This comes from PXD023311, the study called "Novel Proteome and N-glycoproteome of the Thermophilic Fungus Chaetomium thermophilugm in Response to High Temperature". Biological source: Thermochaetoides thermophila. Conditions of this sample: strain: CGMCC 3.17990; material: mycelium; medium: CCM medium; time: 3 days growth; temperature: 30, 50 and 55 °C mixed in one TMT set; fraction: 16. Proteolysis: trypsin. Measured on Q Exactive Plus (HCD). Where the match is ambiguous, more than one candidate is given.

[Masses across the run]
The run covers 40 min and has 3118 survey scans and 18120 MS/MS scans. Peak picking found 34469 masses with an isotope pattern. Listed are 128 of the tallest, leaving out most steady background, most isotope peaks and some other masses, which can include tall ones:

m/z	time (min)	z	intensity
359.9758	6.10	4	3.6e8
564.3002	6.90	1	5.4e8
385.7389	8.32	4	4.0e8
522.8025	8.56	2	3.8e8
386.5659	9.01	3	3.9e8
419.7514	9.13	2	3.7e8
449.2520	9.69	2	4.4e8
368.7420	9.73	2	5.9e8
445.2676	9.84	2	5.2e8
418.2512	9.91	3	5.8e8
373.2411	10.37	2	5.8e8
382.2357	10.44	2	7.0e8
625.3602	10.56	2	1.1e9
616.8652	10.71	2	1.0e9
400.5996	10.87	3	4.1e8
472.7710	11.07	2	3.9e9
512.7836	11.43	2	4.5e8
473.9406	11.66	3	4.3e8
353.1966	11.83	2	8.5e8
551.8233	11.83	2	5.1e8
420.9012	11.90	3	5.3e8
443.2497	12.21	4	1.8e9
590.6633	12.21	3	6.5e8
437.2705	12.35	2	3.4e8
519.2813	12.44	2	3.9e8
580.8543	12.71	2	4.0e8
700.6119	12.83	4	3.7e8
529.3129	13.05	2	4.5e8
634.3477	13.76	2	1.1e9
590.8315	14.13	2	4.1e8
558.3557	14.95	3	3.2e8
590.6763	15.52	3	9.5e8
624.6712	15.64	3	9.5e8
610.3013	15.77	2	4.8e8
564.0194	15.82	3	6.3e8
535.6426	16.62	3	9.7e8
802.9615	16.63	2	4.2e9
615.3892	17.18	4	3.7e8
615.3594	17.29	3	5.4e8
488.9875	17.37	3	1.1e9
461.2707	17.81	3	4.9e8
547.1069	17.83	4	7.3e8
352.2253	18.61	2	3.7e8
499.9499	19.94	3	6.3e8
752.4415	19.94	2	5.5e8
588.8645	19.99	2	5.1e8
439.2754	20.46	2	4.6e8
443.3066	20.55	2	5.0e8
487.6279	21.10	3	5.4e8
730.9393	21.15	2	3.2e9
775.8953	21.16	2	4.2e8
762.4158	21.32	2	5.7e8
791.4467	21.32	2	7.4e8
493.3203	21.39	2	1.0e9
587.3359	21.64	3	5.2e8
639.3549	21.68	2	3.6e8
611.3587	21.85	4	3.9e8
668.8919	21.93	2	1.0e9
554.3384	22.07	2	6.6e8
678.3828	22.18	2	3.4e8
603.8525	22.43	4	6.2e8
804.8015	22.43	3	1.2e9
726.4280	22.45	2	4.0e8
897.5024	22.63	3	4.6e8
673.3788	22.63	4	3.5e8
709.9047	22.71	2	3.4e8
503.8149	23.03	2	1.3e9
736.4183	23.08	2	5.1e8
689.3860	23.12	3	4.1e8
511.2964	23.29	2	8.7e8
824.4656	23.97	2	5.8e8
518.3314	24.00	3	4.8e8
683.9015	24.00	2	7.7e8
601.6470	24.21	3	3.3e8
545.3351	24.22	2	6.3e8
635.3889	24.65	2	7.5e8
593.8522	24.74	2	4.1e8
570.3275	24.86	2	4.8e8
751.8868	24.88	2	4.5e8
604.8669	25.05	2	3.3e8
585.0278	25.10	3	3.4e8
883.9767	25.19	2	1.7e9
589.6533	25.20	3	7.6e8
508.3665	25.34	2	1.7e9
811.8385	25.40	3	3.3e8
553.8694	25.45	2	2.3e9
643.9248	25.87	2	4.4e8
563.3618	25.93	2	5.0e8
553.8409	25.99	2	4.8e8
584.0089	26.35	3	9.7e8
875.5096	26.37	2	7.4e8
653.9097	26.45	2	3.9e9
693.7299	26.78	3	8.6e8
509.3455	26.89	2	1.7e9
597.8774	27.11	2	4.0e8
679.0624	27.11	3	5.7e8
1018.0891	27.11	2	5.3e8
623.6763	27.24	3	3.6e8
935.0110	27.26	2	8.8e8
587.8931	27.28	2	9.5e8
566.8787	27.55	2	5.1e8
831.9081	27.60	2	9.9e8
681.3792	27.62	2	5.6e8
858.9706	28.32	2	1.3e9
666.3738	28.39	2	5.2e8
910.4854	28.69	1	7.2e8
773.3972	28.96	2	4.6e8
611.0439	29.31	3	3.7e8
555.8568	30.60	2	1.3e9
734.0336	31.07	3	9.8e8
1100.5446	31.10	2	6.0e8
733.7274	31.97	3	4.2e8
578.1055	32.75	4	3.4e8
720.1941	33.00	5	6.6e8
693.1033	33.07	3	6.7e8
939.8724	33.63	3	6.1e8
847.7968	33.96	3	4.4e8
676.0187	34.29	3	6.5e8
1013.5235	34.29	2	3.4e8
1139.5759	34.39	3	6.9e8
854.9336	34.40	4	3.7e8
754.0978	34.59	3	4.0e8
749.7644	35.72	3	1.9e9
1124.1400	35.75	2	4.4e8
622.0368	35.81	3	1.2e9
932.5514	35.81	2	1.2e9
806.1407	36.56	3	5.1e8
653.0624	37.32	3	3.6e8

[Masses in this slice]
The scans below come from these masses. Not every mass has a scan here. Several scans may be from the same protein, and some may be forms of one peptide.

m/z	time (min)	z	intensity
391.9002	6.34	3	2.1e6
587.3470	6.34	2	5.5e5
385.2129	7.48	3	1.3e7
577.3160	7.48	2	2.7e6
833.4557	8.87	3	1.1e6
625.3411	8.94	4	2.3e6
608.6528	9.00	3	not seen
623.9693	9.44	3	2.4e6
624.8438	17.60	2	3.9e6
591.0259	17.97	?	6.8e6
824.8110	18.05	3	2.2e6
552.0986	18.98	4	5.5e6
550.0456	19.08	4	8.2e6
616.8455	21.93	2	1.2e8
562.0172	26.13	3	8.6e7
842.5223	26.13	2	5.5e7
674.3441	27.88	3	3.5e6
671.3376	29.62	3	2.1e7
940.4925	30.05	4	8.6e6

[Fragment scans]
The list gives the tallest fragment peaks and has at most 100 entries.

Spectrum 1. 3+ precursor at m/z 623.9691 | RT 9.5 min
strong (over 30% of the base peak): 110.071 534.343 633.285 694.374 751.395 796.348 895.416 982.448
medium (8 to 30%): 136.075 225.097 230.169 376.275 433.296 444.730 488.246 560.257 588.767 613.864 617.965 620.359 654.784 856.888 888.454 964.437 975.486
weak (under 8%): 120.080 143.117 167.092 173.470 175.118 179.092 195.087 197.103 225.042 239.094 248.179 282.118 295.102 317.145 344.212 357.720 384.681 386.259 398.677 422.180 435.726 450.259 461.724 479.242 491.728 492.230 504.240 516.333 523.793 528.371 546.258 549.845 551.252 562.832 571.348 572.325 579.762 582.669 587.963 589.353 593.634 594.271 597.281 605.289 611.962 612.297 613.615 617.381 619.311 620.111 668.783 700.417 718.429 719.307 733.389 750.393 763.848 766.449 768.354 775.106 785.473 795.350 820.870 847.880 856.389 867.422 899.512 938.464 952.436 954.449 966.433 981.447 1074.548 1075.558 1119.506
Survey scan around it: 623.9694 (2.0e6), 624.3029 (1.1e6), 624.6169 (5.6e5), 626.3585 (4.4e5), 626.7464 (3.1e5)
Explained peaks:
110.07: imm H
136.08: imm Y
167.09: int. HG-CO
195.09: int. HG
197.10: int. SH-CO
225.10: int. SH
230.17: tag ion
282.12: int. SHG
344.21: b1
376.28: y1
433.30: y2
435.73: y6-H2O++
444.73: y6++
479.24: y7-H2O++
488.25: y7++
504.24: b2
516.33: y3-H2O
534.34: y3
551.25: b7-H2O++
560.26: b7++
579.76: b8-H2O++
588.77: b8++
605.29: a3
617.97: precursor-H2O+++
619.31: y9++
633.29: b3
668.78: b9++
694.37: y4
719.31: b10++
733.39: y5-H2O
751.40: y5
763.85: y11++
768.35: a4
796.35: b4
867.42: a5
888.45: y6
895.42: b5
954.45: a6
964.44: b6-H2O
975.49: y7
982.45: b6
1074.55: y8
1075.56: y8 M+1
1119.51: b7
Proposed peptide: (tmt)-NC(cam)EYVSHGC(cam)TGK(tmt)
Confidence: very high
Other contenders: nothing close

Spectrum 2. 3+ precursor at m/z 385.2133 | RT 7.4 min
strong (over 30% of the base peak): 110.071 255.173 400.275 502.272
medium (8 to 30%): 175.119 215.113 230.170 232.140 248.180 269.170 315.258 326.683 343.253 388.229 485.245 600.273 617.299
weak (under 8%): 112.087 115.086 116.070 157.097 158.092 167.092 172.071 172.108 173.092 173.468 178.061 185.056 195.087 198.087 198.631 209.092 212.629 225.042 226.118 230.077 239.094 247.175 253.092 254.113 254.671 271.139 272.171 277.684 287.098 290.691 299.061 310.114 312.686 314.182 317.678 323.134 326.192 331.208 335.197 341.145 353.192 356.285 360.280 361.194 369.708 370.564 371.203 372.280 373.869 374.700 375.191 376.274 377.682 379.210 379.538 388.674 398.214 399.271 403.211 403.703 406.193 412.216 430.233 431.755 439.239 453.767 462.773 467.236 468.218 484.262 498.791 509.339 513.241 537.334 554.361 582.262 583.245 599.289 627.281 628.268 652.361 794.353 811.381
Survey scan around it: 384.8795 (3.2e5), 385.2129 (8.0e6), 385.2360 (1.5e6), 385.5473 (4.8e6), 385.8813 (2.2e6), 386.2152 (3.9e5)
Explained peaks:
110.07: imm H
112.09: imm R-NH3
157.10: int. GV
158.09: y1-NH3
167.09: int. GH-CO
172.07: int. NG
175.12: y1
195.09: int. GH
215.11: y2-NH3
230.08: int. DN
230.17: tag ion
232.14: y2
253.09: int. HD
269.17: b3++
271.14: int. NGV
287.10: int. DNG
310.11: int. GHD
314.18: y3-NH3
315.26: a1
317.68: b4-H2O++
326.68: b4++
331.21: y3
343.25: b1
371.20: y4-NH3
372.28: a2
374.70: b5-H2O++
375.19: b5-NH3++
377.68: y7++
379.21: precursor-H2O+++
379.54: precursor-NH3+++
388.23: y4
400.28: b2
403.21: b6-H2O++
403.70: b6-NH3++
406.19: y8++
412.22: b6++
485.25: y5-NH3
502.27: y5
509.34: a3
537.33: b3
599.29: y6-H2O
600.27: y6-NH3
617.30: y6
652.36: b4
794.35: y8-NH3
811.38: y8
Proposed peptide: (tmt)-IGHDNGVGR
Confidence: very high
Other contenders: nothing close

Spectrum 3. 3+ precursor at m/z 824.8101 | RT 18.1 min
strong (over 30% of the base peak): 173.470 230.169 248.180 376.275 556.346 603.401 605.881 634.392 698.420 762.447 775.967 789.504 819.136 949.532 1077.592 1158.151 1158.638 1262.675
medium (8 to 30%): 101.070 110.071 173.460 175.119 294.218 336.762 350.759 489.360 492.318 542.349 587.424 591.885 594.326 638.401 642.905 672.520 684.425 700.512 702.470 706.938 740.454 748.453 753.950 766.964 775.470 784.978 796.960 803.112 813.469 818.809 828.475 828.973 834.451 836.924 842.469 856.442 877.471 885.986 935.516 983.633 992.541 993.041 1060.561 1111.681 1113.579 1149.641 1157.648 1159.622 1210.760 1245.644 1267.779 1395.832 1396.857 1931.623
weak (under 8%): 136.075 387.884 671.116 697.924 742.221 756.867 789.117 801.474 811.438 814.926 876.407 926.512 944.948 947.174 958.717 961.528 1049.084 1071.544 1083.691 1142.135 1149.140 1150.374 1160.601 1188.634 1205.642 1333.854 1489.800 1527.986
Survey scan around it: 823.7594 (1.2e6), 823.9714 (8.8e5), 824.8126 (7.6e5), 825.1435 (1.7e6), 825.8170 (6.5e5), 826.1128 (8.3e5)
Explained peaks:
101.07: imm Q
230.17: tag ion
294.22: b1++
350.76: b2++
376.28: y1
489.36: y2
492.32: b5++
556.35: b6++
587.42: b1
594.33: y8-H2O++
603.40: y3
605.88: b7++
634.39: b8++
672.52: a2
698.42: b9++
700.51: b2
702.47: y4
762.45: b10++
789.50: y5
818.81: precursor-H2O+++
819.14: precursor-NH3+++
842.47: b11++
877.47: b12-NH3++
885.99: b12++
926.51: b13-H2O++
935.52: b13++
949.53: y6
983.63: b5
992.54: b14++
993.04: b14++ M+1
1049.08: b15++
1060.56: y7-NH3
1077.59: y7
1083.69: a6
1111.68: b6
1188.63: y8-NH3
1205.64: y8
1210.76: b7
1245.64: y9-NH3
1262.68: y9
1267.78: b8
1395.83: b9
1489.80: y11
Proposed peptide: (tmt)-K(tmt)LPGEQVGQQC(cam)SVNLK(tmt)
Confidence: very high
Other contenders: nothing close

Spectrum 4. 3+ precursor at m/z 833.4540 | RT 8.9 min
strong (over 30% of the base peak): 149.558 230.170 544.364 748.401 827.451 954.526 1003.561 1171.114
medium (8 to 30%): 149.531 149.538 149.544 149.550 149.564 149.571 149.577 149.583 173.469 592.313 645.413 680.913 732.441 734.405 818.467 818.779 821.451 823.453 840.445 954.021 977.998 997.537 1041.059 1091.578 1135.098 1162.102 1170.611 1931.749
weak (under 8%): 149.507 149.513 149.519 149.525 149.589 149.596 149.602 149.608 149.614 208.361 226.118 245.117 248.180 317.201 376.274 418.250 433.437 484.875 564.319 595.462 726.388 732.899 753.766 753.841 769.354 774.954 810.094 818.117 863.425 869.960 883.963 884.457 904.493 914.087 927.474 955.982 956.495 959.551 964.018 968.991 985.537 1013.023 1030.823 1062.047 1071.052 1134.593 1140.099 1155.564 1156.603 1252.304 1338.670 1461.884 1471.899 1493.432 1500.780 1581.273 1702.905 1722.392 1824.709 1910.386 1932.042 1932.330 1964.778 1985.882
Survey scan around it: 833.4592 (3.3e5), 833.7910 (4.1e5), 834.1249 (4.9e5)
Explained peaks:
230.17: tag ion
317.20: b1
376.27: y1
418.25: b2
544.36: y3
564.32: a4
592.31: b4
645.41: y4
680.91: y9++
732.44: y5
748.40: b11++
774.95: y11++
818.47: y12++
827.45: precursor-H2O+++
840.45: b13++
863.43: b7
883.96: b14++
884.46: b14++ M+1
927.47: b15++
954.02: y15++
954.53: y15++ M+1
968.99: b16-H2O++
978.00: b16++
985.54: y8-H2O
997.54: y16++
1003.56: y8
1041.06: y17++
1062.05: b18++
1091.58: y18++
Proposed peptide: (tmt)-STSSPSSSSTK(tmt)PSSSTPAK(tmt)
Confidence: very high
Other contenders: nothing close

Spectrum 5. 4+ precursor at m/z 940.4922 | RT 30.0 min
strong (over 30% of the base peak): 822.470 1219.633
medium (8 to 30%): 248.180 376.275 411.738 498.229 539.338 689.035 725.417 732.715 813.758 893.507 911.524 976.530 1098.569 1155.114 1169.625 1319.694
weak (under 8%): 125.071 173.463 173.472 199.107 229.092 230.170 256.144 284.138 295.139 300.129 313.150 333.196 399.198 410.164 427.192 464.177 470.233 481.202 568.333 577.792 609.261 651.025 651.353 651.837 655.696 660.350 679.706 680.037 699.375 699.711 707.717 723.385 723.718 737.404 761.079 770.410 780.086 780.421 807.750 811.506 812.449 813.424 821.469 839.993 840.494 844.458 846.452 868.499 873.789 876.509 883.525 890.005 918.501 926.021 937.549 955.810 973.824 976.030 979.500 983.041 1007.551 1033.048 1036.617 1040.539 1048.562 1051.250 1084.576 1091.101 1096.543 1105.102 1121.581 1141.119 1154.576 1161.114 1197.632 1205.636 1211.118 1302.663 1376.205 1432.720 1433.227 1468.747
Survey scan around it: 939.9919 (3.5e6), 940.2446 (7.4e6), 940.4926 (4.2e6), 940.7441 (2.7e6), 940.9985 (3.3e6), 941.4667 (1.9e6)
Explained peaks: none made
Proposed peptide: not identified

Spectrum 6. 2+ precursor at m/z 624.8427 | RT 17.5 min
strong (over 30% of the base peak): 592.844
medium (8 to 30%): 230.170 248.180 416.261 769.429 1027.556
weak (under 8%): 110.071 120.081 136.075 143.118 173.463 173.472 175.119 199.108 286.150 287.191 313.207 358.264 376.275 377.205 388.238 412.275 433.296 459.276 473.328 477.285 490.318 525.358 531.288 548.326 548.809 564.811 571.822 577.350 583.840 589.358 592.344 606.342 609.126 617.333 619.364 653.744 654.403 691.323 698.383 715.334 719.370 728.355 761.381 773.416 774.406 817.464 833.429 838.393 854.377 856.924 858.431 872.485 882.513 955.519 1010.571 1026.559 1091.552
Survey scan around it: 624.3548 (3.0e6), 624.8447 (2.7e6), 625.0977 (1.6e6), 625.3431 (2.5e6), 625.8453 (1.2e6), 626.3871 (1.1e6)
Explained peaks:
175.12: y1
230.17: tag ion
286.15: y2-NH3
377.21: b1
412.28: b2-CH4SO
416.26: y3
525.36: b3-CH4SO
531.29: y4
589.36: b3
592.84: precursor-CH4SO++
654.40: b4-CH4SO
769.43: b5-CH4SO
773.42: y6
833.43: b5
872.49: y7
882.51: b6-CH4SO
1010.57: b7-CH4SO
Proposed peptide: (tmt)-M(ox)VIEDLQR
Confidence: high
Other contenders: nothing close

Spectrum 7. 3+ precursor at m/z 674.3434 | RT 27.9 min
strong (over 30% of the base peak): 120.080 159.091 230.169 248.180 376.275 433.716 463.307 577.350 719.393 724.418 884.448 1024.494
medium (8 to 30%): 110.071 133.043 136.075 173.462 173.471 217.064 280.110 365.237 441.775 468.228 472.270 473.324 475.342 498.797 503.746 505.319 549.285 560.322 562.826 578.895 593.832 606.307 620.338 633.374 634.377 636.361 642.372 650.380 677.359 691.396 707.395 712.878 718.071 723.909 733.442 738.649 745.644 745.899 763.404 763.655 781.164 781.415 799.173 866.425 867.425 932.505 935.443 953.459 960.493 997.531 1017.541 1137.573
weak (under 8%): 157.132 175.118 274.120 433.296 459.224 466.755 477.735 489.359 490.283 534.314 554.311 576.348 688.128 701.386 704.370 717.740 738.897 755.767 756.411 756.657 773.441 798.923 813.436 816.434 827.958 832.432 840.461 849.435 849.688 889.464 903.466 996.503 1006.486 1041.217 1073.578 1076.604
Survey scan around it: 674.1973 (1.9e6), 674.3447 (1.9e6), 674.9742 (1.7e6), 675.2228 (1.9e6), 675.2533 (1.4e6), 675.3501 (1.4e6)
Explained peaks:
120.08: imm F
133.04: imm C(cam)
230.17: tag ion
274.12: int. IC(cam)
376.28: y1
463.31: y2
549.29: b3
560.32: y3-NH3
577.35: y3
606.31: b4
691.40: a5
701.39: b5-H2O
707.40: y4-NH3
719.39: b5
724.42: y4
866.43: b6
867.43: y5-NH3
884.45: y5
889.46: b7-CH4SO
935.44: b7-H2O
953.46: b7
960.49: b8-CH4SO
996.50: a8
997.53: y6
1006.49: b8-H2O
1024.49: b8
1073.58: b9-CH4SO
1137.57: b9
Proposed peptide: (tmt)-FGDGIM(ox)SAIC(cam)FNSK(tmt)
Confidence: very high
Other contenders: nothing close

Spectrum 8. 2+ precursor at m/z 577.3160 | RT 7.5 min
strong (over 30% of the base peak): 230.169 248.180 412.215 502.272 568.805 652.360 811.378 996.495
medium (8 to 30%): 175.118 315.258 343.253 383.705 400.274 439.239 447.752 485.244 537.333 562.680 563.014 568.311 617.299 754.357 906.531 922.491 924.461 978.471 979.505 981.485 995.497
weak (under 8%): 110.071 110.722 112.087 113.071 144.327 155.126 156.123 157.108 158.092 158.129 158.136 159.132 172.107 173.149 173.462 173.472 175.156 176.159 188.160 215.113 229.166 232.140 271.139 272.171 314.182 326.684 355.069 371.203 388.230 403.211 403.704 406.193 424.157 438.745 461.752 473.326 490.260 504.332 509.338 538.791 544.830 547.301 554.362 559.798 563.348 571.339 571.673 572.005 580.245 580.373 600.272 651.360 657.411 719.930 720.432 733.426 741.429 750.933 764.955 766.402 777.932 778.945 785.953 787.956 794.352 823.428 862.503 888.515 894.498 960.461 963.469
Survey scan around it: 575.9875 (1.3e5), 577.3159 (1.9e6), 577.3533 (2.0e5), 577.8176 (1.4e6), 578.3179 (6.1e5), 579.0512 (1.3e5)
Same neutral mass as scan 2, in a different charge state and at about the same time. The peaks in common include scan 2's b6++, y1, y2, y4, y5, y6, y8 and y8++.
Explained peaks:
110.07: imm H
112.09: imm R-NH3
157.11: y1-H2O
158.09: y1-NH3
175.12: y1
215.11: y2-NH3
230.17: tag ion
232.14: y2
271.14: int. NGV
314.18: y3-NH3
315.26: a1
326.68: b4++
343.25: b1
371.20: y4-NH3
383.71: b5++
388.23: y4
400.27: b2
403.21: b6-H2O++
403.70: b6-NH3++
406.19: y8++
412.22: b6++
424.16: int. GHDN
461.75: b7++
485.24: y5-NH3
490.26: b8++
502.27: y5
509.34: a3
537.33: b3
568.31: precursor-H2O++
568.81: precursor-NH3++
600.27: y6-NH3
617.30: y6
652.36: b4
754.36: y7
766.40: b5
794.35: y8-NH3
811.38: y8
823.43: b6
894.50: a7
922.49: b7
979.51: b8
Proposed peptide: (tmt)-IGHDNGVGR
Confidence: very high
Other contenders: nothing close

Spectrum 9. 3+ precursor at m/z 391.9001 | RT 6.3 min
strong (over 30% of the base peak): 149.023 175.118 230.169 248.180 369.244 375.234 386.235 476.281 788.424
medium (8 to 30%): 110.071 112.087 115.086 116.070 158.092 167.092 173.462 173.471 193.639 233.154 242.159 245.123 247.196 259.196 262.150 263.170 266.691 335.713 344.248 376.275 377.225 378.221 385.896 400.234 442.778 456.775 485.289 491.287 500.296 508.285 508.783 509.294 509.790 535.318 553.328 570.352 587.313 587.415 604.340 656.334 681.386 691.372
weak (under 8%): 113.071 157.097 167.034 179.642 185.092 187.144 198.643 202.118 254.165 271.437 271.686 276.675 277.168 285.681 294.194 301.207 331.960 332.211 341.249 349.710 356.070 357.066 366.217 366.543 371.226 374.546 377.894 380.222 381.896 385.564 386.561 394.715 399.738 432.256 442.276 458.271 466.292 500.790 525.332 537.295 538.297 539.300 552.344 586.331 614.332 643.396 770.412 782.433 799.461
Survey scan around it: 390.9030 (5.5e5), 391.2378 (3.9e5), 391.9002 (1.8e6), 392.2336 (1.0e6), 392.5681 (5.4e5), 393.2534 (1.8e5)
Explained peaks:
112.09: imm R-NH3
158.09: y1-NH3
175.12: y1
193.64: b1++
202.12: y5+++
230.17: tag ion
245.12: y2-NH3
262.15: y2
276.68: b3-H2O++
277.17: b3-NH3++
285.68: b3++
349.71: b4++
375.23: y3
385.90: precursor-H2O+++
394.72: y7++
400.23: b5++
456.78: b6++
458.27: y4-H2O
466.29: b2-NH3
476.28: y4
491.29: b7-H2O++
500.30: b7++
552.34: b3-H2O
553.33: b3-NH3
570.35: b3
586.33: y5-H2O
587.31: y5-NH3
604.34: y5
681.39: b4-NH3
691.37: y6
770.41: y7-H2O
782.43: b5-NH3
788.42: y7
799.46: b5
Proposed peptide: (tmt)-RPSQTLSR
Confidence: very high
Other contenders: nothing close

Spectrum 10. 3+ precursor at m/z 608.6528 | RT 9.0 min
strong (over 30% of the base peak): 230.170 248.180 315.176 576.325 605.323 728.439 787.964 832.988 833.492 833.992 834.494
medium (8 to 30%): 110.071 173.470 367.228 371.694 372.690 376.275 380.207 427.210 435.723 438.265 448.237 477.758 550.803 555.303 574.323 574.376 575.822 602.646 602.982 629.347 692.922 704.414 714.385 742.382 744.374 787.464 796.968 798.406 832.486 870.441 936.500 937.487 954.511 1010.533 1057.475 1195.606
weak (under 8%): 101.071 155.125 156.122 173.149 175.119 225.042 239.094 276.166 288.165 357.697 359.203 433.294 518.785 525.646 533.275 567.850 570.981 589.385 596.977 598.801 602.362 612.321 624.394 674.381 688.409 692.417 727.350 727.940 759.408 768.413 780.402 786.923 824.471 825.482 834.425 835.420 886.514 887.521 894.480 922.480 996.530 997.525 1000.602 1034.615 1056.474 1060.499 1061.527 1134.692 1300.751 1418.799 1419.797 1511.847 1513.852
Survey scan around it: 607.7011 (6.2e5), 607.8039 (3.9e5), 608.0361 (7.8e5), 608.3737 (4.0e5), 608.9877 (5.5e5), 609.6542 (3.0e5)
Explained peaks:
101.07: imm Q
110.07: imm H
175.12: y1
230.17: tag ion
315.18: y6++
359.20: y3
371.69: b5++
372.69: y7++
427.21: b6-NH3++
435.72: b6++
477.76: y9++
533.28: y10-NH3++
555.30: y5-NH3
602.65: precursor-H2O+++
602.98: precursor-NH3+++
605.32: b4
612.32: y6-NH3
629.35: y6
714.39: a5
727.35: y7-NH3
742.38: b5
744.37: y7
870.44: b6
936.50: y9-H2O
937.49: y9-NH3
954.51: y9
1195.61: b9
Proposed peptide: (tmt)-GGFNHQPLN(deam)GGRPSR
Confidence: very high
Other contenders: nothing close

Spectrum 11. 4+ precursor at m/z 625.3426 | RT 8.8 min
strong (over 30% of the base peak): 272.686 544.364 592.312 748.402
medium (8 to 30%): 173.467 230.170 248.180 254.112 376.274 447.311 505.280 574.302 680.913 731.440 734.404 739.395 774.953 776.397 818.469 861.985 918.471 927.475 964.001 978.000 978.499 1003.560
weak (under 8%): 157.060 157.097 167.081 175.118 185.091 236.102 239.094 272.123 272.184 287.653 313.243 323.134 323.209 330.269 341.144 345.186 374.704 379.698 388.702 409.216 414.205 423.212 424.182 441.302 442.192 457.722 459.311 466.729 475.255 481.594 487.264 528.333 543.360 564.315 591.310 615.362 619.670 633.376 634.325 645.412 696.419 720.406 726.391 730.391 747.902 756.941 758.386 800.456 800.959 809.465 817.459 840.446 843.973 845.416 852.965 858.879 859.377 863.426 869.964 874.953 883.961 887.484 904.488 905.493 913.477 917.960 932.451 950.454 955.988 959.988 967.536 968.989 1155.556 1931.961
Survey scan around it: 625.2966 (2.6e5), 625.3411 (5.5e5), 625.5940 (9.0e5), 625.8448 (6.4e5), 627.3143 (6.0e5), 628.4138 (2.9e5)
Same neutral mass as scan 4, in a different charge state and at about the same time. Recurring here: that scan's b16++, y1, y3, y4, y8, y9++, y11++ and y12++.
Explained peaks:
157.10: int. SP-CO
167.08: int. SP-H2O
185.09: int. SP
230.17: tag ion
254.11: int. SSP-H2O
272.12: int. SSP
272.69: y3++
323.21: y4++
376.27: y1
441.30: int. TK(tmt)-H2O
447.31: y2
459.31: int. TK(tmt)
505.28: b3
544.36: y3
564.32: a4
574.30: b4-H2O
592.31: b4
633.38: int. SSTK(tmt)
645.41: y4
680.91: y9++
731.44: y10++
739.40: b11-H2O++
748.40: b11++
758.39: b6-H2O
774.95: y11++
776.40: b6
809.47: y12-H2O++
818.47: y12++
840.45: b13++
845.42: b7-H2O
861.99: y13++
863.43: b7
874.95: b14-H2O++
883.96: b14++
905.49: y14++
918.47: b15-H2O++
927.48: b15++
932.45: b8-H2O
950.45: b8
968.99: b16-H2O++
978.00: b16++
978.50: b16++ M+1
1003.56: y8
Proposed peptide: (tmt)-STSSPSSSSTK(tmt)PSSSTPAK(tmt)
Confidence: very high
Other contenders: nothing close

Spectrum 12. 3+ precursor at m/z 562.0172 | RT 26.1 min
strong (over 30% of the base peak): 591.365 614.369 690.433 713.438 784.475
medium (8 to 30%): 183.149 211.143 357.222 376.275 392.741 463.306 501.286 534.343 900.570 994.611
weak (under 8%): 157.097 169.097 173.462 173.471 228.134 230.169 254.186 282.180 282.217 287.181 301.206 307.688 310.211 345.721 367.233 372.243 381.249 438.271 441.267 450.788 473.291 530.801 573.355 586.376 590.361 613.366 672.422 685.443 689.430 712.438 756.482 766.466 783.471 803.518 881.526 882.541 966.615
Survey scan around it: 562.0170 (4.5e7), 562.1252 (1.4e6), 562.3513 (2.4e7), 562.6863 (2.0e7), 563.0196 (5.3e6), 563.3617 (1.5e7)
Explained peaks:
157.10: int. VG
169.10: int. AP
183.15: int. PI-CO
211.14: int. PI
228.13: int. VGA
230.17: tag ion
282.18: int. API
287.18: y4-H2O++
301.21: b1
310.21: int. PIV
345.72: y5++
367.23: int. PIVG
372.24: b2
376.28: y1
381.25: int. LVAP
438.27: y11+++
450.79: y7++
463.31: y2
473.29: a3
501.29: b3
534.34: y3
573.36: y4-H2O
586.38: a4
591.37: y4
614.37: b4
672.42: y5-H2O
685.44: a5
690.43: y5
713.44: b5
756.48: a6
766.47: b6-H2O
784.48: b6
803.52: y6
881.53: b7
900.57: y7
966.62: a8
994.61: b8
Proposed peptide: (tmt)-AAELVAPIVGASK(tmt)
Confidence: very high
Other contenders: nothing close

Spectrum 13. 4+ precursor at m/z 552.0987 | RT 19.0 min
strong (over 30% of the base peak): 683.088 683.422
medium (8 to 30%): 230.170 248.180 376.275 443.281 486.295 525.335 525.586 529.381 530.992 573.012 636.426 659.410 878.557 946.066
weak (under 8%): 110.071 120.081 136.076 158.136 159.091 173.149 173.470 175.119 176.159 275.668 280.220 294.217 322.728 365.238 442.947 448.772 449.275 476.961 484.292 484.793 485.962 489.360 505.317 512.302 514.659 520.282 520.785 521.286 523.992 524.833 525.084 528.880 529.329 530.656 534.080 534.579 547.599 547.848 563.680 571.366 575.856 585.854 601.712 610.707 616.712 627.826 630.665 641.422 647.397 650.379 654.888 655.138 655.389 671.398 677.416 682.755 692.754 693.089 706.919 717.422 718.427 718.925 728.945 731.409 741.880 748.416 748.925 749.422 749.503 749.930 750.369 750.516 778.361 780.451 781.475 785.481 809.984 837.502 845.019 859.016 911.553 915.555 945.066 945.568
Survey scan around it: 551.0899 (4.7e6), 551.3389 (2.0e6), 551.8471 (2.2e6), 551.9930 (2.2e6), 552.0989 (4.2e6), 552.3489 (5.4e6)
Explained peaks:
120.08: imm F
230.17: tag ion
294.22: b1++
322.73: b2++
376.28: y1
443.28: b7+++
486.30: b8+++
489.36: y2
523.99: b9+++
547.60: precursor-H2O++++
547.85: precursor-NH3++++
573.01: b10+++
610.71: b11+++
636.43: y3
728.95: b8++
781.48: y10++
785.48: b9++
809.98: y11++
859.02: b10++
878.56: y5
915.56: b11++
Proposed peptide: (tmt)-K(tmt)GPGGK(tmt)DELFIK(tmt)
Confidence: very high
Other contenders: nothing close

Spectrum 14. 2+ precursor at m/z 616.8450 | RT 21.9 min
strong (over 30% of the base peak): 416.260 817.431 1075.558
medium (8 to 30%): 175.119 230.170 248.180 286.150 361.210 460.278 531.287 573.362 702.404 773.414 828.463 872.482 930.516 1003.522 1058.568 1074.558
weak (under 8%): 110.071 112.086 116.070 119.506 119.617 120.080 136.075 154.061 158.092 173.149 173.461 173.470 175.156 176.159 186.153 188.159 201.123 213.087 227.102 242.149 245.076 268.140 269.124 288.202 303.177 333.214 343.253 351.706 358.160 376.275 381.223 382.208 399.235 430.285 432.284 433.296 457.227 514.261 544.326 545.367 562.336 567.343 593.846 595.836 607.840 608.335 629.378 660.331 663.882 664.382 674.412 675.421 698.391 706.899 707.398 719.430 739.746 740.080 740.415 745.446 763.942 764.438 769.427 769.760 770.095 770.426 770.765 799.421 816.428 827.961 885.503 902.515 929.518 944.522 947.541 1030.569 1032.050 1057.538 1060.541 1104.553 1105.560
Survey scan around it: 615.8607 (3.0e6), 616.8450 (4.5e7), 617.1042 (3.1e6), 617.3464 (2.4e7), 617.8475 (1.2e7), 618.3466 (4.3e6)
Relative to scan 6, this peptide measures about 16.00 Da lighter. Shared peaks include that scan's y1, y3, y4, y6 and y7. Shifted by that mass: that scan's b1 to 361.21, b3 to 573.36, b5 to 817.43.
Explained peaks:
112.09: imm R-NH3
158.09: y1-NH3
175.12: y1
230.17: tag ion
242.15: int. LQ
245.08: int. ED
286.15: y2-NH3
303.18: y2
333.21: a1
358.16: int. IED
361.21: b1
399.24: y3-NH3
416.26: y3
432.28: a2
457.23: int. VIED
460.28: b2
514.26: y4-NH3
531.29: y4
545.37: a3
573.36: b3
607.84: precursor-H2O++
608.34: precursor-NH3++
660.33: y5
674.41: a4
702.40: b4
773.41: y6
799.42: b5-H2O
817.43: b5
872.48: y7
902.52: a6
930.52: b6
1058.57: b7
Proposed peptide: (tmt)-MVIEDLQR
Confidence: very high
Other contenders: nothing close

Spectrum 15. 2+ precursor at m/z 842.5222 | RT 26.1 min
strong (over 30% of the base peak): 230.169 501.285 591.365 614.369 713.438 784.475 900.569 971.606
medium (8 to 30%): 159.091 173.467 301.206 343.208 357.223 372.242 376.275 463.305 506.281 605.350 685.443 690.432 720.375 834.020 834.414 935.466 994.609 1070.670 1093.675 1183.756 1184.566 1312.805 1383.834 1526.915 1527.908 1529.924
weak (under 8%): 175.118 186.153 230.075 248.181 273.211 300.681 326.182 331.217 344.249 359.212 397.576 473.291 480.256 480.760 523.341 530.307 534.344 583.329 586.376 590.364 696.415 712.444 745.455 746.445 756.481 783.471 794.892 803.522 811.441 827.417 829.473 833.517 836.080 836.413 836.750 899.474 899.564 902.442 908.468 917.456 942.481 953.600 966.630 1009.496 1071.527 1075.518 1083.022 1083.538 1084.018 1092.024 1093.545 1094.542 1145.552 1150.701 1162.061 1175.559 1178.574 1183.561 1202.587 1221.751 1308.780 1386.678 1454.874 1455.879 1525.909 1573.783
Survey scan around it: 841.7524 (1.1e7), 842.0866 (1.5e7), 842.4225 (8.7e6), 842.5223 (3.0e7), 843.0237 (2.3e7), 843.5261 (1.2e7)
The same neutral mass as scan 12, in a different charge state and at about the same time. Shared peaks include scan 12's b8, y1, y2, y3, y4, y5, y6 and y7.
Explained peaks:
230.17: tag ion
273.21: a1
301.21: b1
344.25: a2
372.24: b2
376.28: y1
463.31: y2
473.29: a3
501.29: b3
534.34: y3
586.38: a4
591.37: y4
614.37: b4
685.44: a5
690.43: y5
713.44: b5
756.48: a6
784.48: b6
803.52: y6
833.52: precursor-H2O++
834.02: precursor-H2O++ M+1
900.57: y7
953.60: y8-H2O
971.61: y8
994.61: b8
1070.67: y9
1093.68: b9
1150.70: b10
1183.76: y10
1308.78: b12
1312.81: y11
1383.83: y12
Proposed peptide: (tmt)-AAELVAPIVGASK(tmt)
Confidence: very high
Other contenders: nothing close

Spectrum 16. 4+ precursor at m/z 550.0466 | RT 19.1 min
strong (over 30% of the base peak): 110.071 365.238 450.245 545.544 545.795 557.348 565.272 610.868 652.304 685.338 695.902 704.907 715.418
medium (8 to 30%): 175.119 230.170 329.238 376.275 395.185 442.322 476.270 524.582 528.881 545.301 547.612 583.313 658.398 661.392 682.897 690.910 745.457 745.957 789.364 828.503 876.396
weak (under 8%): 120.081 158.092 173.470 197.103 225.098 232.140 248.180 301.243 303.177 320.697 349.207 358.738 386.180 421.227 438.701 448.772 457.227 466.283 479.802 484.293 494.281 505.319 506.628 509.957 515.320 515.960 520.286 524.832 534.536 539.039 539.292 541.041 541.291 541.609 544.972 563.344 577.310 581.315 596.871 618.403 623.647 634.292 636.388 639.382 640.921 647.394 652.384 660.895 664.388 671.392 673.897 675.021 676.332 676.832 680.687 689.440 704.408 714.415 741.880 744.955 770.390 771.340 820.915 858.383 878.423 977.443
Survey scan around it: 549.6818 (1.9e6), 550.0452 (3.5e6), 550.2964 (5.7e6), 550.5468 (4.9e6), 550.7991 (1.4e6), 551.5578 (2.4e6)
Explained peaks: none made
Proposed peptide: unassigned

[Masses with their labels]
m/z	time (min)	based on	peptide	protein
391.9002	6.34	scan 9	(tmt)-RPSQTLSR	RNA polymerase II subunit B1 CTD phosphatase RPAP2 homolog (G0S870)
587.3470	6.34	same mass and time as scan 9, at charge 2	(tmt)-RPSQTLSR	RNA polymerase II subunit B1 CTD phosphatase RPAP2 homolog (G0S870)
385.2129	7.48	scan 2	(tmt)-IGHDNGVGR	Argininosuccinate synthase (G0S254)
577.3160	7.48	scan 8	(tmt)-IGHDNGVGR	Argininosuccinate synthase (G0S254)
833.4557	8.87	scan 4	(tmt)-STSSPSSSSTK(tmt)PSSSTPAK(tmt)	RNA polymerase II subunit B1 CTD phosphatase RPAP2 homolog (G0S870)
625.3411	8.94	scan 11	(tmt)-STSSPSSSSTK(tmt)PSSSTPAK(tmt)	RNA polymerase II subunit B1 CTD phosphatase RPAP2 homolog (G0S870)
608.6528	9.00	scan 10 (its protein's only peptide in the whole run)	(tmt)-GGFNHQPLN(deam)GGRPSR	Uncharacterized protein (G0SBS9) (rests on one peptide)
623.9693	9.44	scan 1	(tmt)-NC(cam)EYVSHGC(cam)TGK(tmt)	Argininosuccinate synthase (G0S254)
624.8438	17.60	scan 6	(tmt)-M(ox)VIEDLQR	Argininosuccinate synthase (G0S254)
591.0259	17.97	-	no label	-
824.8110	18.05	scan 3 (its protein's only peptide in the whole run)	(tmt)-K(tmt)LPGEQVGQQC(cam)SVNLK(tmt)	Helicase-like protein (G0S861) (rests on one peptide)
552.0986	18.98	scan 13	(tmt)-K(tmt)GPGGK(tmt)DELFIK(tmt)	RNA polymerase II subunit B1 CTD phosphatase RPAP2 homolog (G0S870)
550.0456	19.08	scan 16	no label	-
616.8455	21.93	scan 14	(tmt)-MVIEDLQR	Argininosuccinate synthase (G0S254)
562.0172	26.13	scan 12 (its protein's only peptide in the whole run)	(tmt)-AAELVAPIVGASK(tmt)	BNA5 (rests on one peptide)
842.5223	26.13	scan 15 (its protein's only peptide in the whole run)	(tmt)-AAELVAPIVGASK(tmt)	BNA5 (rests on one peptide)
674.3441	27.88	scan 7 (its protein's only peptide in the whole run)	(tmt)-FGDGIM(ox)SAIC(cam)FNSK(tmt)	cyn1 (rests on one peptide)
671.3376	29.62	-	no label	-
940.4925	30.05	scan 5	no label	-

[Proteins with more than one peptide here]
- Scans 1, 2, 6, 8 and 14: 3 peptides of Argininosuccinate synthase (CTHT_0016030, G0S254, Chaetomium thermophilum). These scans cover residues 84-91, 135-146 and 280-288 of its 981 residues.
- Scans 4, 9, 11 and 13: 3 peptides of RNA polymerase II subunit B1 CTD phosphatase RPAP2 homolog (CTHT_0037780, G0S870, Chaetomium thermophilum). These scans cover residues 35-53, 66-73 and 237-248 of its 374 residues.